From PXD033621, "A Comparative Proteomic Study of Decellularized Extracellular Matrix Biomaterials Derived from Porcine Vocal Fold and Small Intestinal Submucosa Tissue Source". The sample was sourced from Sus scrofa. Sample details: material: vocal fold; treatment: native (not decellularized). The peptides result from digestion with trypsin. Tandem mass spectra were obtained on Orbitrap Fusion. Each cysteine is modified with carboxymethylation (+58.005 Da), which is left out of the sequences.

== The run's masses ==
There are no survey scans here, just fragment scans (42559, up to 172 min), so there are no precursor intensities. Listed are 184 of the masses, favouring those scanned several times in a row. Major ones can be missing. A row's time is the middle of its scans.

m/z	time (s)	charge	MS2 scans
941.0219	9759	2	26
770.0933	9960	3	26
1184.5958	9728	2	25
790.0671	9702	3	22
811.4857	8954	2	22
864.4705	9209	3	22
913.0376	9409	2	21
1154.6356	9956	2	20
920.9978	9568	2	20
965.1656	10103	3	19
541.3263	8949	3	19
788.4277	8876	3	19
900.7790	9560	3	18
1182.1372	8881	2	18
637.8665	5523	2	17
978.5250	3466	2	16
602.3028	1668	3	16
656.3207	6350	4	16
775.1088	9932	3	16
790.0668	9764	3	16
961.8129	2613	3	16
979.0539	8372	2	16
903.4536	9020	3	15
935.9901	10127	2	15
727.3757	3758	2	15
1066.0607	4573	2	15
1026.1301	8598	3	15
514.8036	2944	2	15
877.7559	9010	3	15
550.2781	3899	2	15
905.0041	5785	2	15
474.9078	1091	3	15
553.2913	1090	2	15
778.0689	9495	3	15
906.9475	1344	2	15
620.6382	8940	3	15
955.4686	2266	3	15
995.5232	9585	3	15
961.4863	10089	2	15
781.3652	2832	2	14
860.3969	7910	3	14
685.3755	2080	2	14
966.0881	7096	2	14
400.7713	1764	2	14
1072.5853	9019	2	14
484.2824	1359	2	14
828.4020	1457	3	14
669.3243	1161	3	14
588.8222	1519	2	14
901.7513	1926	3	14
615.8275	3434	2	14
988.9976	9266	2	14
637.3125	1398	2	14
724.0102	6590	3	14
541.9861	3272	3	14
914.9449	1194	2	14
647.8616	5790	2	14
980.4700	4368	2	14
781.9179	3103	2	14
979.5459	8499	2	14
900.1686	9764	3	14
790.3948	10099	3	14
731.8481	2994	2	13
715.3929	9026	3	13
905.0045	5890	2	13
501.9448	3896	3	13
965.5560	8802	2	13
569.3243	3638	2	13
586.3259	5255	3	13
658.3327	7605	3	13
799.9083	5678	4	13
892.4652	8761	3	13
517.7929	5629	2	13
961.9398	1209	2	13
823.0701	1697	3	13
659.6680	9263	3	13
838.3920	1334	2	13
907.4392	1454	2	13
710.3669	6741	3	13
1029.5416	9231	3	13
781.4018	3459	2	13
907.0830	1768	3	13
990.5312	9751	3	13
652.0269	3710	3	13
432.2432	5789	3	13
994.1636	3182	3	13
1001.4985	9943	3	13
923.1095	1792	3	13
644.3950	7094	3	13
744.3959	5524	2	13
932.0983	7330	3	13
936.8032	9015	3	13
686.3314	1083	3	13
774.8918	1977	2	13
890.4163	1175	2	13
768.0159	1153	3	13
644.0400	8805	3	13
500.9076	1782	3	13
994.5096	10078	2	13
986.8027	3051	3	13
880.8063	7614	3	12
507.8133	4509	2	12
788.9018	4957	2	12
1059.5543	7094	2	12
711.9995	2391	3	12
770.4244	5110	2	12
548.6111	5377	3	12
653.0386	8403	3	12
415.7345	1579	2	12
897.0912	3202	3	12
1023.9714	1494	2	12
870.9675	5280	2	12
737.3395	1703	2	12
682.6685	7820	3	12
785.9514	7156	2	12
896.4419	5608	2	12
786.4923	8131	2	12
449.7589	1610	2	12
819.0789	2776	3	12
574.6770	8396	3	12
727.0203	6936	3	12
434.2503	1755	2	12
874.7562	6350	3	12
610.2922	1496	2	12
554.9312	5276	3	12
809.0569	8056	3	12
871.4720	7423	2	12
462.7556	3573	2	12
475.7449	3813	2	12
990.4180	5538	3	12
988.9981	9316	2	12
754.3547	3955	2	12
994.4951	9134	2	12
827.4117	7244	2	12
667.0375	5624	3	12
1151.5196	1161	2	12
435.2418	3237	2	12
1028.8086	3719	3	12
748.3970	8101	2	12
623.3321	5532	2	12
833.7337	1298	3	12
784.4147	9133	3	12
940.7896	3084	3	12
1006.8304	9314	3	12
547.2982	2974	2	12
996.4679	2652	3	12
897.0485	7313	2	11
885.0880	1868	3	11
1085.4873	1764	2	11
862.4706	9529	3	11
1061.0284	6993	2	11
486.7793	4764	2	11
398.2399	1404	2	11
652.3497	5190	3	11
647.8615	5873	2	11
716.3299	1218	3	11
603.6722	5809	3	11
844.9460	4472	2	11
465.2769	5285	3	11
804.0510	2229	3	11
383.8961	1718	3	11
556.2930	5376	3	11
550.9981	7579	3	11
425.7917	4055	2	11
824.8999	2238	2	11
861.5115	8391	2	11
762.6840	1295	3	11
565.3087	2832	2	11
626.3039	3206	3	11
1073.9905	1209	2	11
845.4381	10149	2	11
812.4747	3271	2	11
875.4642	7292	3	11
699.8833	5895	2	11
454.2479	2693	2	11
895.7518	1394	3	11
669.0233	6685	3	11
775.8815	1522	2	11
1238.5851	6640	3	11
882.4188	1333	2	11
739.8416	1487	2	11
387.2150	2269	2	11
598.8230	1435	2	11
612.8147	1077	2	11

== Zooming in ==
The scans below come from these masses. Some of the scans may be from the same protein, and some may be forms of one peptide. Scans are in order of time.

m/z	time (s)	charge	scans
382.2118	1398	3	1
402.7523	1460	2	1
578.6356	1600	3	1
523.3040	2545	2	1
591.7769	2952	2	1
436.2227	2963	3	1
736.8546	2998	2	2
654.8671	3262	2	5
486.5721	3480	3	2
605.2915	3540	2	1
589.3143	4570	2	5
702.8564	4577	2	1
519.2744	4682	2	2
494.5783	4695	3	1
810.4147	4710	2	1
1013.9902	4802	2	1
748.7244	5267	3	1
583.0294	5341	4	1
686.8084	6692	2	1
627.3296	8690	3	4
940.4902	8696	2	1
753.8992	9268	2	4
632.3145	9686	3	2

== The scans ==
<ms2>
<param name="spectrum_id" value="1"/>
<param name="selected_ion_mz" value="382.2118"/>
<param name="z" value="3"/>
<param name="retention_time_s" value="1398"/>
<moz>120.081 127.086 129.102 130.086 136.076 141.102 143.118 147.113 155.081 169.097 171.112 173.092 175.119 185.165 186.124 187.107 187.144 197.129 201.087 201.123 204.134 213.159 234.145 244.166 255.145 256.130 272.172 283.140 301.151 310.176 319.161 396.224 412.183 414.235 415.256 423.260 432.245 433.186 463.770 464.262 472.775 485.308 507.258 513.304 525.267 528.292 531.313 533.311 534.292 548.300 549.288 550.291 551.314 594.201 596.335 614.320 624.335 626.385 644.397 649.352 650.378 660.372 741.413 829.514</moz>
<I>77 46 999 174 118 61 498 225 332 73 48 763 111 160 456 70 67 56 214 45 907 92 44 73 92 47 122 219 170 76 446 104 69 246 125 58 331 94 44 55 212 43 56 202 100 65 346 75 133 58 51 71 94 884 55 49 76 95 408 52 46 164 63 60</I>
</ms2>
Peak annotations: {"129.102": "y1-H2O", "130.086": "y1-NH3", "147.113": "y1", "173.092": "a2", "201.087": "b2", "256.130": "b5-H2O++", "463.770": "y8-H2O++", "464.262": "y8-NH3++", "472.775": "y8++", "528.292": "y9-H2O++", "624.335": "b6-H2O", "741.413": "b7"}
Likeliest peptide: AEEAKIVQEK
Reliability: high
From: Pleckstrin homology, MyTH4 and FERM domain containing H1 (A0A8D1FWT2)

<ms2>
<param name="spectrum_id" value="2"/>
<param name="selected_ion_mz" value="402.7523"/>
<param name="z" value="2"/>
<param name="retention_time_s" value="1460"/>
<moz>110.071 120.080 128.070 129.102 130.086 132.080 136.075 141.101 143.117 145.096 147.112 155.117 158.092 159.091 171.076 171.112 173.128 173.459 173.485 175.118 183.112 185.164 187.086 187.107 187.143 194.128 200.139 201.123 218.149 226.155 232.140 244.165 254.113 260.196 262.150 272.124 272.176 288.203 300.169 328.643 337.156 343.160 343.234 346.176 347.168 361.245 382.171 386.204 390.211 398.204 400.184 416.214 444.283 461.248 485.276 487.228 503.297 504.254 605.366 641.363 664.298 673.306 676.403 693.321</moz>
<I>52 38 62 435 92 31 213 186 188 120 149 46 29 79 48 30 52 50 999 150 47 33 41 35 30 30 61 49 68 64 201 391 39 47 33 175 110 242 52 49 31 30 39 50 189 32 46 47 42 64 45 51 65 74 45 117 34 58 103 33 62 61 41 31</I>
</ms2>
Peak annotations: {"120.080": "imm F", "129.102": "y1-H2O", "130.086": "y1-NH3", "147.112": "y1", "183.112": "b2-NH3", "200.139": "b2", "260.196": "y2", "343.234": "y3-H2O", "361.245": "y3", "605.366": "y5", "641.363": "b6-NH3", "676.403": "y6"}
Likeliest peptide: KAPFTLK
Reliability: high
From: PZP alpha-2-macroglobulin like (PZP, A0A8D0PV72)

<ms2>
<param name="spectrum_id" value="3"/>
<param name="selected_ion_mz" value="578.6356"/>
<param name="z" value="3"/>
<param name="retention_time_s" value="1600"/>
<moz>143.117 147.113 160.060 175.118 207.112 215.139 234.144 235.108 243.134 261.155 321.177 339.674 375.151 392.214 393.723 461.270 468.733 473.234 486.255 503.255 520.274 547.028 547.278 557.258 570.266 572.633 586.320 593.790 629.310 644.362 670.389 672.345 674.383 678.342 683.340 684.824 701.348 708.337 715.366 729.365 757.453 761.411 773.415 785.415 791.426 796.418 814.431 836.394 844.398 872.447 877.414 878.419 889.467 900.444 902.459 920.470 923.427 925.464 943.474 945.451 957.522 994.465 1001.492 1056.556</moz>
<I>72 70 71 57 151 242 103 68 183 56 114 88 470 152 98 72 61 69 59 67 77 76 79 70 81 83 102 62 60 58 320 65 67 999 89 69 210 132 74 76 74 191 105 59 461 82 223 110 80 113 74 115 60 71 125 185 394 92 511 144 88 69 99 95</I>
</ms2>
Peak annotations: {"147.113": "y1", "215.139": "internal LT", "234.144": "y2", "243.134": "internal LE", "321.177": "y3", "339.674": "y7++", "392.214": "y4", "486.255": "b4", "520.274": "y5", "572.633": "parent-H2O+++", "678.342": "y7", "683.340": "b7-H2O", "701.348": "b7", "773.415": "y8-H2O", "791.426": "y8", "796.418": "b8-H2O", "814.431": "b8", "902.459": "y9-H2O", "920.470": "y9", "925.464": "b9-H2O", "943.474": "b9", "1056.556": "b10"}
Likeliest peptide: VKEEGTGLELTGQASSK
Reliability: very high
From: PZP alpha-2-macroglobulin like (PZP, A0A8D0PV72)

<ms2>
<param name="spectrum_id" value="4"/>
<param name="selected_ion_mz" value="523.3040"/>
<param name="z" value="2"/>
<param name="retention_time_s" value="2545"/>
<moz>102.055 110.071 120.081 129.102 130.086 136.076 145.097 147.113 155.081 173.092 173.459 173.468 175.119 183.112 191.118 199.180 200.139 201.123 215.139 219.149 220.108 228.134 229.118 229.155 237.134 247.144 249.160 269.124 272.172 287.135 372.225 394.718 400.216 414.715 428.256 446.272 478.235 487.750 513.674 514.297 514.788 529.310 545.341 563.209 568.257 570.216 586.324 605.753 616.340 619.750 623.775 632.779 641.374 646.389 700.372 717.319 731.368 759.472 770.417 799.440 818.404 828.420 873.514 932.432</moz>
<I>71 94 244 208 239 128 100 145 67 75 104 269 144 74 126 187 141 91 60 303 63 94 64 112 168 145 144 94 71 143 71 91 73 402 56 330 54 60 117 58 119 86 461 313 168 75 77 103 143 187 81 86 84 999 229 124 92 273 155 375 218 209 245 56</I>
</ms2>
Peak annotations: {"145.097": "a2", "155.081": "b2-H2O", "173.092": "b2", "175.119": "y1", "269.124": "b3-H2O", "287.135": "b3", "372.225": "a4", "400.216": "b4", "446.272": "y4", "514.297": "parent-H2O++", "514.788": "parent-NH3++", "545.341": "y5", "646.389": "y6", "759.472": "y7", "873.514": "y8"}
Likeliest peptide: ATNLTVSALR
Reliability: very high
From: Carnitine O-palmitoyltransferase 2, mitochondrial (A0A8D1I9E8)

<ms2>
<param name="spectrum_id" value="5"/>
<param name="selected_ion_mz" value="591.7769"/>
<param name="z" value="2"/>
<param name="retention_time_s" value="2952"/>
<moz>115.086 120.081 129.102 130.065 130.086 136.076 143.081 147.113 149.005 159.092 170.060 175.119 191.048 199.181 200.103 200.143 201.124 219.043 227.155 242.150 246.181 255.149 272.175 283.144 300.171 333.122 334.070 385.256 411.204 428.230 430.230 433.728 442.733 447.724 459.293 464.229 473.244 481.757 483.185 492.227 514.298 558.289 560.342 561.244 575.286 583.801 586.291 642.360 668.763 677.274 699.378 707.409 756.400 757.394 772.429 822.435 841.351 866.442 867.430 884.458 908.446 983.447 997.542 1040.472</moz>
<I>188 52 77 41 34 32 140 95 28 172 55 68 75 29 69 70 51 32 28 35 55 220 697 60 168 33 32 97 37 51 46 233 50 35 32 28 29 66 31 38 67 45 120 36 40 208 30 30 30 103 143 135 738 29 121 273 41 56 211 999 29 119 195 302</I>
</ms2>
Peak annotations: {"115.086": "a2", "120.081": "imm F", "129.102": "y1-H2O", "130.086": "y1-NH3", "143.081": "b2", "147.113": "y1", "200.103": "b3", "246.181": "y2", "334.070": "internal GCD", "459.293": "y4", "492.227": "y8++", "560.342": "y5", "707.409": "y6", "822.435": "y7", "983.447": "y8", "1040.472": "y9"}
Likeliest peptide: AAGCDFTNVVK
Reliability: very high
From: 2-iminobutanoate/2-iminopropanoate deaminase (RIDA, A0A8D0NPR8)
Likely co-fragmented peptide: WLQGGQELPR, 2+, precursor 592.31. Ions: y1 175.119, b2 300.171, y3 385.256, b3 428.230, y4 514.298, y5 642.360, y6 699.378, y7 756.400, y8 884.458, y9 997.542

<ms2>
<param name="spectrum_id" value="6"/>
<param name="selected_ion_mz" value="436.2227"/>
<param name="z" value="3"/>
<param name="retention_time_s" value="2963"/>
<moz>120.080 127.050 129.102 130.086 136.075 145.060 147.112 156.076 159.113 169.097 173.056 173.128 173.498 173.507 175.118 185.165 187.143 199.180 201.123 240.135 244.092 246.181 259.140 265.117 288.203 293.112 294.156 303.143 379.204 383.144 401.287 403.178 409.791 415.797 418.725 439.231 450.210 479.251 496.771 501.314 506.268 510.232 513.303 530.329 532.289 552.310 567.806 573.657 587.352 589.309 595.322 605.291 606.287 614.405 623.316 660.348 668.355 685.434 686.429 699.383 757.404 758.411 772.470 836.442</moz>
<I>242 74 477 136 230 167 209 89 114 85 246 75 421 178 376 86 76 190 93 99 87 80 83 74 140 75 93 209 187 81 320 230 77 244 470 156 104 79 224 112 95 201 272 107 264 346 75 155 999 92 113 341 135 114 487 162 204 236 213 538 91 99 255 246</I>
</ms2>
Peak annotations: {"120.080": "imm F", "136.075": "imm Y", "145.060": "a2", "173.056": "b2", "175.118": "y1", "244.092": "b3", "259.140": "y2-NH3", "294.156": "internal GVH", "418.725": "y6++", "439.231": "y3", "496.771": "y8++", "532.289": "y9++", "552.310": "y4", "567.806": "y10++", "699.383": "y5", "836.442": "y6"}
Likeliest peptide: DGAAGVHFIYTR
Reliability: very high
From: Heterogeneous nuclear ribonucleoprotein F (HNRNPF, A0A4X1U2Y8)

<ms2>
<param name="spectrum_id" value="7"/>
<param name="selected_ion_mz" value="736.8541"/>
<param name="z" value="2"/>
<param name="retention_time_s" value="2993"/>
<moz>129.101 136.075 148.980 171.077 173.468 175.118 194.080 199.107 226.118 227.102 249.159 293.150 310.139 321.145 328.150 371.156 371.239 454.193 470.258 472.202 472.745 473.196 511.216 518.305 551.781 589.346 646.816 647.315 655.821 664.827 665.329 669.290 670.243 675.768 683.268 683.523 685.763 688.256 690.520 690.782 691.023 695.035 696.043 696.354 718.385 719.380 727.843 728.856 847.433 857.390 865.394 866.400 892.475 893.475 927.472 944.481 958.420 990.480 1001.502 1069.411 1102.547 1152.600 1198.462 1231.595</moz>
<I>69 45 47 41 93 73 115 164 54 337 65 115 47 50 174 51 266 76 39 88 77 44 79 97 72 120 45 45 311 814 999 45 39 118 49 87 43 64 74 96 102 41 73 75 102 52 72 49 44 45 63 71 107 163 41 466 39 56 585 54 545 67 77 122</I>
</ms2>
Peak annotations: {"175.118": "y1", "199.107": "internal PE-CO", "227.102": "internal PE", "310.139": "internal PET-H2O", "328.150": "internal PET", "371.156": "b4", "371.239": "y3", "454.193": "b5-H2O", "472.202": "b5", "472.745": "y8++", "511.216": "b6-H2O", "518.305": "y4", "551.781": "y10++", "589.346": "y5", "655.821": "y12-H2O++", "664.827": "y12++", "665.329": "y12++ M+1", "718.385": "y6", "727.843": "parent-H2O++", "847.433": "y7", "944.481": "y8", "1001.502": "y9", "1102.547": "y10", "1231.595": "y11"}
Likeliest peptide: GSPETGPEEAFPVR
Reliability: very high
From: Fetuin B (FETUB, F1SFI6)

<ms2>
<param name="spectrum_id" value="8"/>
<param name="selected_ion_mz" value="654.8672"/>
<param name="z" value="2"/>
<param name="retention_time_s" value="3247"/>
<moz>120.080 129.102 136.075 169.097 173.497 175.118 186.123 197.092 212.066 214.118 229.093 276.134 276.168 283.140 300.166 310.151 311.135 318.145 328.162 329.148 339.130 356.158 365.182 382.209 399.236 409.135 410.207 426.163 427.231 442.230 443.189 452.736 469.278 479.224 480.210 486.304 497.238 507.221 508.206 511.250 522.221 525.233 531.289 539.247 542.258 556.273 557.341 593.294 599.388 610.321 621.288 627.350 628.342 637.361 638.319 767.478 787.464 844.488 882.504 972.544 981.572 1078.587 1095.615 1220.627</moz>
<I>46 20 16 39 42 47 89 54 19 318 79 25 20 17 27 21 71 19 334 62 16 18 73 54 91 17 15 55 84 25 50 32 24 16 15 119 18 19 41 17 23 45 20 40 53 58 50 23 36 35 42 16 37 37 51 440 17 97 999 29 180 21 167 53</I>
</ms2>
Peak annotations: {"169.097": "internal PA", "175.118": "y1", "186.123": "a2", "197.092": "b2-NH3", "214.118": "b2", "229.093": "internal NN", "276.168": "y2", "300.166": "a3", "310.151": "b3-H2O", "311.135": "b3-NH3", "328.162": "b3", "329.148": "internal NVD", "399.236": "a4", "410.207": "b4-NH3", "427.231": "b4", "442.230": "internal NVDL", "443.189": "internal NNVD", "469.278": "y4-NH3", "486.304": "y4", "525.233": "b5-NH3", "542.258": "b5", "557.341": "y5", "637.361": "y6-NH3", "638.319": "b6-NH3", "767.478": "y7", "882.504": "y8", "981.572": "y9", "1078.587": "y10-NH3", "1095.615": "y10"}
Likeliest peptide: VNNVDLPAPITR
Reliability: very high
From: IgG heavy chain (IGHG, L8B0U3)
Likely co-fragmented peptide: STFQGSTPLTIR, 2+, precursor 654.35. Ions: y5 599.388, y7 787.464, y8 844.488, y9 972.544

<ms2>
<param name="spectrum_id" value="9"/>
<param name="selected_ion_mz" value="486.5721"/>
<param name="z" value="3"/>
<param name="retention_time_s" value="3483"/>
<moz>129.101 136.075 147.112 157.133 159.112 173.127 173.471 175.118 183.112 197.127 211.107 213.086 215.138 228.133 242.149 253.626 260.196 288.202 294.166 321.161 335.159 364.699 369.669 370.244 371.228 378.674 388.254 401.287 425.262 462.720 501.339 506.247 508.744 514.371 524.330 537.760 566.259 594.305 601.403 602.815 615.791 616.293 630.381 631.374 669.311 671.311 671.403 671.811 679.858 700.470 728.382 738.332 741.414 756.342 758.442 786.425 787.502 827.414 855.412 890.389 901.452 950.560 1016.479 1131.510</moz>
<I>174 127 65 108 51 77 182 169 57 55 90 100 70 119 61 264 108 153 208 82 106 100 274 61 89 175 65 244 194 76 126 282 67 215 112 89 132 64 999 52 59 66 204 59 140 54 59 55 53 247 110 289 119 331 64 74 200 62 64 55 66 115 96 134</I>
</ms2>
Peak annotations: {"175.118": "y1", "211.107": "b2-NH3", "228.133": "b2", "288.202": "y2", "425.262": "y3", "508.744": "y8++", "524.330": "y4", "566.259": "y9++", "615.791": "y10++", "616.293": "y10++ M+1", "671.311": "y11-NH3++", "671.403": "y5", "671.811": "y11-NH3++ M+1", "786.425": "y6", "901.452": "y7", "1016.479": "y8", "1131.510": "y9"}
Likeliest peptide: VQVDDDDFVHLR
Reliability: very high
From: Cystatin-B (CSTB, Q29290)
Likely co-fragmented peptide: RHPDYSVSLLLR, 3+, precursor 485.94. Ions: b2 294.166, y3 401.287, b4 506.247, y4 514.371, y5 601.403, b5 669.311, y6 700.470, b6 756.342, y7 787.502, b7 855.412, y8 950.560

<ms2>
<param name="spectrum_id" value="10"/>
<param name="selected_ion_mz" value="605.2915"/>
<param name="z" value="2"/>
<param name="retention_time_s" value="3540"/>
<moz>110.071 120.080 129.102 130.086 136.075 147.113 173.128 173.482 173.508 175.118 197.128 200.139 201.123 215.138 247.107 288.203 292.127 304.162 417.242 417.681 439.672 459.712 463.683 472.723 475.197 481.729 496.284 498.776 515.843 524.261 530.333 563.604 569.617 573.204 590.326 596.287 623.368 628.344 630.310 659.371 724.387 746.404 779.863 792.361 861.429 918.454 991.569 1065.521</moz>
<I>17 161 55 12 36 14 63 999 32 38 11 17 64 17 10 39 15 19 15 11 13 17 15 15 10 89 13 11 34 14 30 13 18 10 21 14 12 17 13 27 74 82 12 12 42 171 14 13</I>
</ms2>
Peak annotations: {"120.080": "imm F", "175.118": "y1", "292.127": "b3", "304.162": "y2", "417.242": "y3", "524.261": "y9-H2O++", "530.333": "y4", "596.287": "parent-H2O++", "659.371": "y5", "746.404": "y6", "861.429": "y7", "918.454": "y8", "1065.521": "y9"}
Likeliest peptide: SGFGDSELLER
Reliability: very high
From: Deoxynucleoside triphosphate triphosphohydrolase SAMHD1 (SAMHD1, A0A8D1KSI6)

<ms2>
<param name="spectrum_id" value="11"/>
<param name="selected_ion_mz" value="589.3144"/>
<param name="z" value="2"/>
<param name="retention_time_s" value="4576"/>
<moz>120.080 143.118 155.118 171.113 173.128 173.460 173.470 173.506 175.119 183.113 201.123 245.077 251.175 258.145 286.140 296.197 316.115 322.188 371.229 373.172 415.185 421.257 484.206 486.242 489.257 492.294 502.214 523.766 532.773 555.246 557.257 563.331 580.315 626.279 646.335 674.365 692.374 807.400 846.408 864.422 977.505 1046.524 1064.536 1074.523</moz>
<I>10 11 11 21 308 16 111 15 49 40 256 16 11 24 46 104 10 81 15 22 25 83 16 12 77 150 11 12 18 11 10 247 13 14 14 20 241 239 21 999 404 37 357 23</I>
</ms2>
Peak annotations: {"120.080": "imm F", "143.118": "internal LG-CO", "171.113": "internal LG", "173.128": "a2", "175.119": "y1", "183.113": "b2-H2O", "201.123": "b2", "245.077": "internal DE", "258.145": "internal SLG", "286.140": "internal LGD", "296.197": "b3-H2O", "316.115": "internal DEA", "322.188": "y2", "371.229": "b4", "373.172": "internal SLGD", "415.185": "internal LGDE", "421.257": "y3", "489.257": "y9++", "492.294": "y4", "523.766": "y10-H2O++", "532.773": "y10++", "563.331": "y5", "580.315": "parent-H2O++", "674.365": "y6-H2O", "692.374": "y6", "807.400": "y7", "846.408": "y8-H2O", "864.422": "y8", "977.505": "y9", "1046.524": "y10-H2O", "1064.536": "y10"}
Likeliest peptide: ISLGDEAAVFR
Reliability: very high
From: Collagen alpha-2(VI) chain (A0A480W6C8)

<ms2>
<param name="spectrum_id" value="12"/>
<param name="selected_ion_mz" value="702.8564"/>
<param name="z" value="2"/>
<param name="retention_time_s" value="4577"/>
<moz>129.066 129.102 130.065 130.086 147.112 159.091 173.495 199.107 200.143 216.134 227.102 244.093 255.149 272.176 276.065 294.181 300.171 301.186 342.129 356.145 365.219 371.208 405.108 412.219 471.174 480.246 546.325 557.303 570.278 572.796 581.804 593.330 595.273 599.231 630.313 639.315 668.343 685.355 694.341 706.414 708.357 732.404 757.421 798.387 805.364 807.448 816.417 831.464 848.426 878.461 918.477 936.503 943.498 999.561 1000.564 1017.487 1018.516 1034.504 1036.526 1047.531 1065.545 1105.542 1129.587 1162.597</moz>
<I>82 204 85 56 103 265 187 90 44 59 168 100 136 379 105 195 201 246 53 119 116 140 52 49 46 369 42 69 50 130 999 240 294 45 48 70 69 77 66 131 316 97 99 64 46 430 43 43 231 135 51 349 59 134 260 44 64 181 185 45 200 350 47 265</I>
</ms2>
Peak annotations: {"129.102": "y1-H2O", "130.086": "y1-NH3", "147.112": "y1", "159.091": "imm W", "272.176": "a2", "300.171": "b2", "301.186": "y3", "371.208": "b3", "412.219": "y4-NH3", "557.303": "y5", "685.355": "y6", "694.341": "parent-NH3++", "848.426": "y7", "1034.504": "y8", "1105.542": "y9"}
Likeliest peptide: WLAWYQQQPGK
Reliability: very high
From: a variant or close relative of Ig-like domain-containing protein (A0A8D1WUM5)

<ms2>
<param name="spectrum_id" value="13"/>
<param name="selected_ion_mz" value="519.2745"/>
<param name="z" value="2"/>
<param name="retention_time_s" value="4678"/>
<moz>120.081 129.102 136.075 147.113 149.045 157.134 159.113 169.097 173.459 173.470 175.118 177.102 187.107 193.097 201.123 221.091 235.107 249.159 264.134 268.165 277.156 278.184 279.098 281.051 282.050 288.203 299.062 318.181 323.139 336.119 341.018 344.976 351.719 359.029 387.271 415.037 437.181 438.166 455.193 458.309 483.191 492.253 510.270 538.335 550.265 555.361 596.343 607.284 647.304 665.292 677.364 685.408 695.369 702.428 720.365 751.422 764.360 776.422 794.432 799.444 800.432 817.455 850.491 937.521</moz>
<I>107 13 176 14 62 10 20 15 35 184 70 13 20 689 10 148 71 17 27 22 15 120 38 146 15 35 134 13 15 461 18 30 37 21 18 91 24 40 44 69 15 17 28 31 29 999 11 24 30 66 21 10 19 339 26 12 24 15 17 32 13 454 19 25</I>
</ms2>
Peak annotations: {"120.081": "imm F", "136.075": "imm Y", "169.097": "internal PA", "175.118": "y1", "193.097": "a2", "221.091": "b2", "268.165": "internal PAV", "278.184": "y5++", "279.098": "internal YD", "288.203": "y2", "336.119": "b3", "351.719": "y6++", "387.271": "y3", "455.193": "a4", "458.309": "y4", "483.191": "b4", "510.270": "parent-H2O++", "538.335": "y5-NH3", "555.361": "y5", "685.408": "y6-NH3", "702.428": "y6", "799.444": "y7-H2O", "800.432": "y7-NH3", "817.455": "y7"}
Likeliest peptide: GYDFPAVLR
Reliability: very high
From: EH domain containing 2 (EHD2, A0A8D0QZ29)
Likely co-fragmented peptide: VPTPNVSVVDLTCR, 3+, precursor 519.94. Ions: y3 437.181, y4 550.265, y5 665.292, b7 695.369, y6 764.360

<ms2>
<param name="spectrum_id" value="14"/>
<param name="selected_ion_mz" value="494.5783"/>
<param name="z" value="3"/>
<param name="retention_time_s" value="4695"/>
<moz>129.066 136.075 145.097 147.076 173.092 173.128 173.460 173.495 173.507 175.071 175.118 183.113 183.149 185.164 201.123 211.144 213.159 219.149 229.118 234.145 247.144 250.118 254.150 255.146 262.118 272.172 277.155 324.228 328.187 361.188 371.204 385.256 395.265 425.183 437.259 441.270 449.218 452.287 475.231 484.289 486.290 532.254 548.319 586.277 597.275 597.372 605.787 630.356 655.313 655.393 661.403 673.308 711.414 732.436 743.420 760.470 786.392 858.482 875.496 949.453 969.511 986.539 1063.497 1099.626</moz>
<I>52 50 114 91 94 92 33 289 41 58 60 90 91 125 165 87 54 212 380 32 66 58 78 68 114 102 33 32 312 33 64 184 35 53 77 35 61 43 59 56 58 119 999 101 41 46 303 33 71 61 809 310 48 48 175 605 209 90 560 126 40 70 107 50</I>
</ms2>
Peak annotations: {"136.075": "imm Y", "145.097": "a2", "173.092": "b2", "175.118": "y1", "254.150": "b3-H2O", "361.188": "internal VFN", "425.183": "internal FNY", "449.218": "y3", "475.231": "y7++", "532.254": "y8++", "586.277": "y4", "597.275": "y9-NH3++", "605.787": "y9++", "673.308": "y5", "786.392": "y6", "949.453": "y7", "1063.497": "y8"}
Likeliest peptide: ATVFNYLSHCIR
Reliability: very high
From: PZP alpha-2-macroglobulin like (PZP, A0A8D0PV72)
Likely co-fragmented peptide: IDVLYLPR, 2+, precursor 494.79. Ions: b2 229.118, y2 272.172, b3 328.187, y3 385.256, b4 441.270, y4 548.319, y5 661.403, y6 760.470, y7 875.496

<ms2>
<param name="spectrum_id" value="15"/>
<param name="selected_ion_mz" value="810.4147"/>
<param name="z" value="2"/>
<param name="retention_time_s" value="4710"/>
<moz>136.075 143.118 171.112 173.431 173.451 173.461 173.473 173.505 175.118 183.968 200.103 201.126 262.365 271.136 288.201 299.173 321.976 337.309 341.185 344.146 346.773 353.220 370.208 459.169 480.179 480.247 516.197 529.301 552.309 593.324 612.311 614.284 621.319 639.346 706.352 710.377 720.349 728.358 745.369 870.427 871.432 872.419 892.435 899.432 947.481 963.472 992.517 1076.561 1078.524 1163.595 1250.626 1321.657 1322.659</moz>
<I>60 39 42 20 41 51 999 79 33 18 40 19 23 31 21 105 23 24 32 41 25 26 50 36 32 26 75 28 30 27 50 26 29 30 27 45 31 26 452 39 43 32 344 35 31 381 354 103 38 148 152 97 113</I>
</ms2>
Peak annotations: {"143.118": "a2", "171.112": "b2", "175.118": "y1", "200.103": "internal AQ", "201.126": "internal SL", "288.201": "y2", "299.173": "b3", "370.208": "b4", "639.346": "b7-H2O", "710.377": "b8-H2O", "745.369": "y6", "892.435": "y7", "963.472": "y8", "1076.561": "y9", "1163.595": "y10", "1250.626": "y11", "1321.657": "y12", "1322.659": "y12 M+1"}
Likeliest peptide: VAQASSLAFPCAQLR
Reliability: very high
From: Monocyte differentiation antigen CD14 (A0A8D0WCJ7)

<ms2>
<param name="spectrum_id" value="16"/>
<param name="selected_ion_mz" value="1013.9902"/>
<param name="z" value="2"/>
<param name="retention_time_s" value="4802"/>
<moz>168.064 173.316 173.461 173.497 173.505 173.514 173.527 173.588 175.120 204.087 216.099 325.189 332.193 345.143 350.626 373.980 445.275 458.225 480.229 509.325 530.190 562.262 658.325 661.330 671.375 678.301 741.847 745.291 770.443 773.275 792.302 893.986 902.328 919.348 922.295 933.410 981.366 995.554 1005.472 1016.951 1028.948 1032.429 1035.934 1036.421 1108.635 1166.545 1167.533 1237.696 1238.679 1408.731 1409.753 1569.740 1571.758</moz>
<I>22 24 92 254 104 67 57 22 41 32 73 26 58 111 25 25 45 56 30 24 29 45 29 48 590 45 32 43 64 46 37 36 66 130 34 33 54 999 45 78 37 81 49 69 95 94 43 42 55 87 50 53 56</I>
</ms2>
Peak annotations: {"216.099": "b2", "325.189": "internal PQV", "332.193": "y3", "345.143": "b3", "445.275": "y4", "458.225": "b4", "671.375": "y6", "770.443": "y7", "773.275": "b7-NH3", "902.328": "b8-NH3", "919.348": "b8", "995.554": "y9", "1005.472": "parent-NH3++", "1032.429": "b9", "1108.635": "y10", "1237.696": "y11", "1408.731": "y13", "1569.740": "y14"}
Likeliest peptide: SQELCGNEIPQVPELGQK
Reliability: very high
From: PZP alpha-2-macroglobulin like (PZP, A0A8D0PV72)

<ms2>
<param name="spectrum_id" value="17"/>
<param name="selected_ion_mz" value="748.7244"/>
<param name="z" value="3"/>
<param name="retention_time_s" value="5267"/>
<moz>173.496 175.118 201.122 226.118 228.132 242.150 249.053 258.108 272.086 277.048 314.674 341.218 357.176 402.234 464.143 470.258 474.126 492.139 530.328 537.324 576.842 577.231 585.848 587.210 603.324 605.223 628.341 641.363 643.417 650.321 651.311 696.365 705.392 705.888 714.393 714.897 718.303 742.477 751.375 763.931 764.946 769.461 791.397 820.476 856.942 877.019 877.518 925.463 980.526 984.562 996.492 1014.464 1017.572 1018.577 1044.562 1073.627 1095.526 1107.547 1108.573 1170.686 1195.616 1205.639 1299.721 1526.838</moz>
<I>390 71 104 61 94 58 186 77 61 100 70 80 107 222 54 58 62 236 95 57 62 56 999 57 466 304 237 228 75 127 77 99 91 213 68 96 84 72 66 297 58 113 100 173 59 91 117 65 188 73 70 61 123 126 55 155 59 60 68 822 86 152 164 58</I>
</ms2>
Peak annotations: {"228.132": "internal VQ", "242.150": "internal GAL", "249.053": "a2", "258.108": "internal QE", "277.048": "b2", "341.218": "internal IVQ", "357.176": "internal VQE", "402.234": "y4", "464.143": "a5", "470.258": "internal IVQE", "474.126": "b5-H2O", "492.139": "b5", "530.328": "y5", "537.324": "y10++", "576.842": "y11-H2O++", "577.231": "a6", "585.848": "y11++", "587.210": "b6-H2O", "605.223": "b6", "641.363": "y12-H2O++", "643.417": "y6", "705.392": "y13-H2O++", "705.888": "y13-NH3++", "714.393": "y13++", "714.897": "y13++ M+1", "718.303": "b7", "742.477": "y7", "763.931": "y14++", "820.476": "y15++", "877.019": "y16++", "877.518": "y16++ M+1", "984.562": "y19++", "1073.627": "y10", "1170.686": "y11", "1299.721": "y12", "1526.838": "y14"}
Likeliest peptide: DCSGALIVQEPPSFVIKPASK
Reliability: very high
From: Ig-like domain-containing protein (A0A5G2QM05)

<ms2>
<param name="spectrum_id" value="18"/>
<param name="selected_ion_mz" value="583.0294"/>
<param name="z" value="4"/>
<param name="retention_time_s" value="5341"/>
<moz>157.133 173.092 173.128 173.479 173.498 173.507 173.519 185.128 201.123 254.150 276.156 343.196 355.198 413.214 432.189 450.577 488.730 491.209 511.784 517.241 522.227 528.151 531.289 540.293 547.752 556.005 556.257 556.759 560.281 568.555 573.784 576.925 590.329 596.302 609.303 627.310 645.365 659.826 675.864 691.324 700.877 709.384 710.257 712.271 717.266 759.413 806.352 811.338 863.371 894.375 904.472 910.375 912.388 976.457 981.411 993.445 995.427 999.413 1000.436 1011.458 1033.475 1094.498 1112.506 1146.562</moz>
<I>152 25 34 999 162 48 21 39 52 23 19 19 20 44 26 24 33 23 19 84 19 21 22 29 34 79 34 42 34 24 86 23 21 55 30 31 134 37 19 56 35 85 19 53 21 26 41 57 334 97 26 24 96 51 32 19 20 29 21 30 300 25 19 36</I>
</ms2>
Peak annotations: {"157.133": "a2", "173.092": "internal TA", "173.128": "internal VT-CO", "185.128": "b2", "201.123": "internal VT", "276.156": "y2", "343.196": "internal TAIG", "413.214": "y3", "432.189": "y7++", "488.730": "y8++", "517.241": "y9++", "528.151": "internal CNHD", "547.752": "b10-H2O++", "556.759": "b10++", "560.281": "y4", "573.784": "y10++", "609.303": "y11++", "659.826": "y12++", "691.324": "y5", "712.271": "b6", "806.352": "y6", "811.338": "b7", "863.371": "y7", "894.375": "b8-H2O", "912.388": "b8", "976.457": "y8", "993.445": "b9-H2O", "1011.458": "b9", "1033.475": "y9", "1094.498": "b10-H2O", "1112.506": "b10", "1146.562": "y10"}
Likeliest peptide: ALCNHDVTVTAIGIGDMFHEK
Reliability: very high
From: Collagen alpha-2(VI) chain (A0A480W6C8)

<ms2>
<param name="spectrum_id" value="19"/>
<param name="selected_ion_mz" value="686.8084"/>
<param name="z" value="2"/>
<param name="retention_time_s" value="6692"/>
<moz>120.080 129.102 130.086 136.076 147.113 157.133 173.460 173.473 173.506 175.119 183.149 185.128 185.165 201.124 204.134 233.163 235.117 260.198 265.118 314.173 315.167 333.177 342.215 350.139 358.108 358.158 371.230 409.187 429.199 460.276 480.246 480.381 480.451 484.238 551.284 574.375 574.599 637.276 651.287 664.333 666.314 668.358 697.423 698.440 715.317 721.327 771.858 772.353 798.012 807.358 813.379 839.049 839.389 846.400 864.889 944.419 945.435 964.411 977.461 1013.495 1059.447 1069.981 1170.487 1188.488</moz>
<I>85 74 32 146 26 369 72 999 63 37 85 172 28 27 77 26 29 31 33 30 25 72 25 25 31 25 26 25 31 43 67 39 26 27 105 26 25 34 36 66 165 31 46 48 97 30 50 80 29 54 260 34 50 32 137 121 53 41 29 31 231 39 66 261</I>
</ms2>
Peak annotations: {"120.080": "imm F", "129.102": "y1-H2O", "130.086": "y1-NH3", "147.113": "y1", "157.133": "a2", "185.128": "b2", "204.134": "y2", "314.173": "b3", "315.167": "y3-H2O", "333.177": "y3", "358.158": "internal LED", "429.199": "b4", "480.246": "y4", "551.284": "y5", "651.287": "y11++", "666.314": "y6", "813.379": "y7", "944.419": "y8", "1059.447": "y9", "1170.487": "y10-H2O", "1188.488": "y10"}
Likeliest peptide: ALEDMFDAFEGK
Reliability: very high
From: Carnitine O-palmitoyltransferase 2, mitochondrial (A0A8D1I9E8)

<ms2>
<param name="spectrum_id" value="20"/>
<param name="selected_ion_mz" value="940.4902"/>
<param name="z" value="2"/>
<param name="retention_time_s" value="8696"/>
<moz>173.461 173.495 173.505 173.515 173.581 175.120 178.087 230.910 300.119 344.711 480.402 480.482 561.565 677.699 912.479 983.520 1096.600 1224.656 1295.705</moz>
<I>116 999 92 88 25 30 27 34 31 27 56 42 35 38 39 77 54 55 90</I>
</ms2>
Peak annotations: {"175.120": "y1", "912.479": "y7", "983.520": "y8", "1096.600": "y9", "1224.656": "y10", "1295.705": "y11"}
Likeliest peptide: VSPDSVAQLAFQMAFLR
Reliability: high
From: Carnitine O-palmitoyltransferase 2, mitochondrial (A0A8D1I9E8)

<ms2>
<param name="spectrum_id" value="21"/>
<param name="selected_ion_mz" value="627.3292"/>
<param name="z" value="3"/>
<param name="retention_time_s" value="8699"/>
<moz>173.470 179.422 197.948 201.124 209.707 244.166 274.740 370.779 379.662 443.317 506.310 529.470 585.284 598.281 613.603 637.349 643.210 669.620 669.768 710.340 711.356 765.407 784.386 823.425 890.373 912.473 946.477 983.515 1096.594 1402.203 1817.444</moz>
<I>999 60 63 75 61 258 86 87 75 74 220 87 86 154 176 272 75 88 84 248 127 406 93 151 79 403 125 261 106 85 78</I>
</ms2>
Same neutral mass as scan 20, at another charge and at about the same time. The peaks in common include scan 20's y7, y8 and y9.
Peak annotations: {"506.310": "y4", "585.284": "b6", "598.281": "internal PDSVAQ", "637.349": "y5", "765.407": "y6", "784.386": "b8", "912.473": "y7", "983.515": "y8", "1096.594": "y9"}
Likeliest peptide: VSPDSVAQLAFQMAFLR
Reliability: high
From: Carnitine O-palmitoyltransferase 2, mitochondrial (A0A8D1I9E8)

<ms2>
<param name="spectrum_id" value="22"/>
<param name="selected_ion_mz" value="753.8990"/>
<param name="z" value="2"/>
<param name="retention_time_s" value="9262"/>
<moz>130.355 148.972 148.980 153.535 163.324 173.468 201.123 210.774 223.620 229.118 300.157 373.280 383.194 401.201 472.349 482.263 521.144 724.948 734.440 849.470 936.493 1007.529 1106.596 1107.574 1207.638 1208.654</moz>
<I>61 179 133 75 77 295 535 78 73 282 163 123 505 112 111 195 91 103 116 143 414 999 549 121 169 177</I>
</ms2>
Peak annotations: {"201.123": "a2", "229.118": "b2", "300.157": "b3", "373.280": "y3", "383.194": "b4-H2O", "401.201": "b4", "472.349": "y4", "482.263": "b5-H2O", "734.440": "y6", "849.470": "y7", "936.493": "y8", "1007.529": "y9", "1106.596": "y10", "1207.638": "y11"}
Likeliest peptide: DLATVASDMMVLLK
Reliability: very high
From: Carboxypeptidase (A0A8D1DKS5)

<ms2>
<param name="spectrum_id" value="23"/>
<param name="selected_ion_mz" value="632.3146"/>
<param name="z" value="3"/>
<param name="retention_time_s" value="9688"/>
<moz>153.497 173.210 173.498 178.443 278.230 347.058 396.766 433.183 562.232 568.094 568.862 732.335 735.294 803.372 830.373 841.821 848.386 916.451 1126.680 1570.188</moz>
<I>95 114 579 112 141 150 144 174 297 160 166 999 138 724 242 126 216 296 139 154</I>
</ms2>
Peak annotations: {"433.183": "y3", "562.232": "y4", "732.335": "y6", "803.372": "y7", "848.386": "b7-H2O", "916.451": "y8"}
Likeliest peptide: ETCLITFLLAGIECPR
Reliability: high
From: Staphylococcal nuclease domain-containing protein (SND1, A0A8D1MXM2)

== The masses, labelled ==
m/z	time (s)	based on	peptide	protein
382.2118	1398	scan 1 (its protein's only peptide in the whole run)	AEEAKIVQEK	Pleckstrin homology, MyTH4 and FERM domain containing H1 (A0A8D1FWT2) (rests on one peptide)
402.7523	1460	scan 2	KAPFTLK	PZP
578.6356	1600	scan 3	VKEEGTGLELTGQASSK	PZP
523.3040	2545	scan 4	ATNLTVSALR	Carnitine O-palmitoyltransferase 2, mitochondrial (A0A8D1I9E8)
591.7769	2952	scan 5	AAGCDFTNVVK	RIDA
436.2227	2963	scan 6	DGAAGVHFIYTR	HNRNPF
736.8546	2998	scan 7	GSPETGPEEAFPVR	FETUB
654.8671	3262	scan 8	VNNVDLPAPITR	IGHG
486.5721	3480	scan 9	VQVDDDDFVHLR	CSTB
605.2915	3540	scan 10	SGFGDSELLER	SAMHD1
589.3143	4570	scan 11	ISLGDEAAVFR	Collagen alpha-2(VI) chain (A0A480W6C8)
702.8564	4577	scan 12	WLAWYQQQPGK	a variant or close relative of Ig-like domain-containing protein (A0A8D1WUM5)
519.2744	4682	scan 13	GYDFPAVLR	EHD2
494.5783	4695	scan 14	ATVFNYLSHCIR	PZP
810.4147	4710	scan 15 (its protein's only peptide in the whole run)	VAQASSLAFPCAQLR	Monocyte differentiation antigen CD14 (A0A8D0WCJ7) (rests on one peptide)
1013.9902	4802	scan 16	SQELCGNEIPQVPELGQK	PZP
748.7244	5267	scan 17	DCSGALIVQEPPSFVIKPASK	Ig-like domain-containing protein (A0A5G2QM05)
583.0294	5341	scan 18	ALCNHDVTVTAIGIGDMFHEK	Collagen alpha-2(VI) chain (A0A480W6C8)
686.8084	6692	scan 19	ALEDMFDAFEGK	Carnitine O-palmitoyltransferase 2, mitochondrial (A0A8D1I9E8)
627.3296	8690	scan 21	VSPDSVAQLAFQMAFLR	Carnitine O-palmitoyltransferase 2, mitochondrial (A0A8D1I9E8)
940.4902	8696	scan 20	VSPDSVAQLAFQMAFLR	Carnitine O-palmitoyltransferase 2, mitochondrial (A0A8D1I9E8)
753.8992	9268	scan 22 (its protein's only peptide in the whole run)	DLATVASDMMVLLK	Carboxypeptidase (A0A8D1DKS5) (rests on one peptide)
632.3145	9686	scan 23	ETCLITFLLAGIECPR	SND1

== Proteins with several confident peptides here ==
- Scans 2, 3, 14 and 16: 4 peptides of PZP alpha-2-macroglobulin like (PZP, A0A8D0PV72). These scans cover residues 360-376, 863-874, 930-947 and 1388-1394 of its 1526 residues.
- Scans 4, 19, 20 and 21: 3 peptides of Carnitine O-palmitoyltransferase 2, mitochondrial (A0A8D1I9E8). These scans cover residues 152-161, 461-477 and 643-654 of its 658 residues.
- Scans 11 and 18: 2 peptides of Collagen alpha-2(VI) chain (A0A480W6C8). These scans cover residues 754-774 and 996-1006 of its 1027 residues.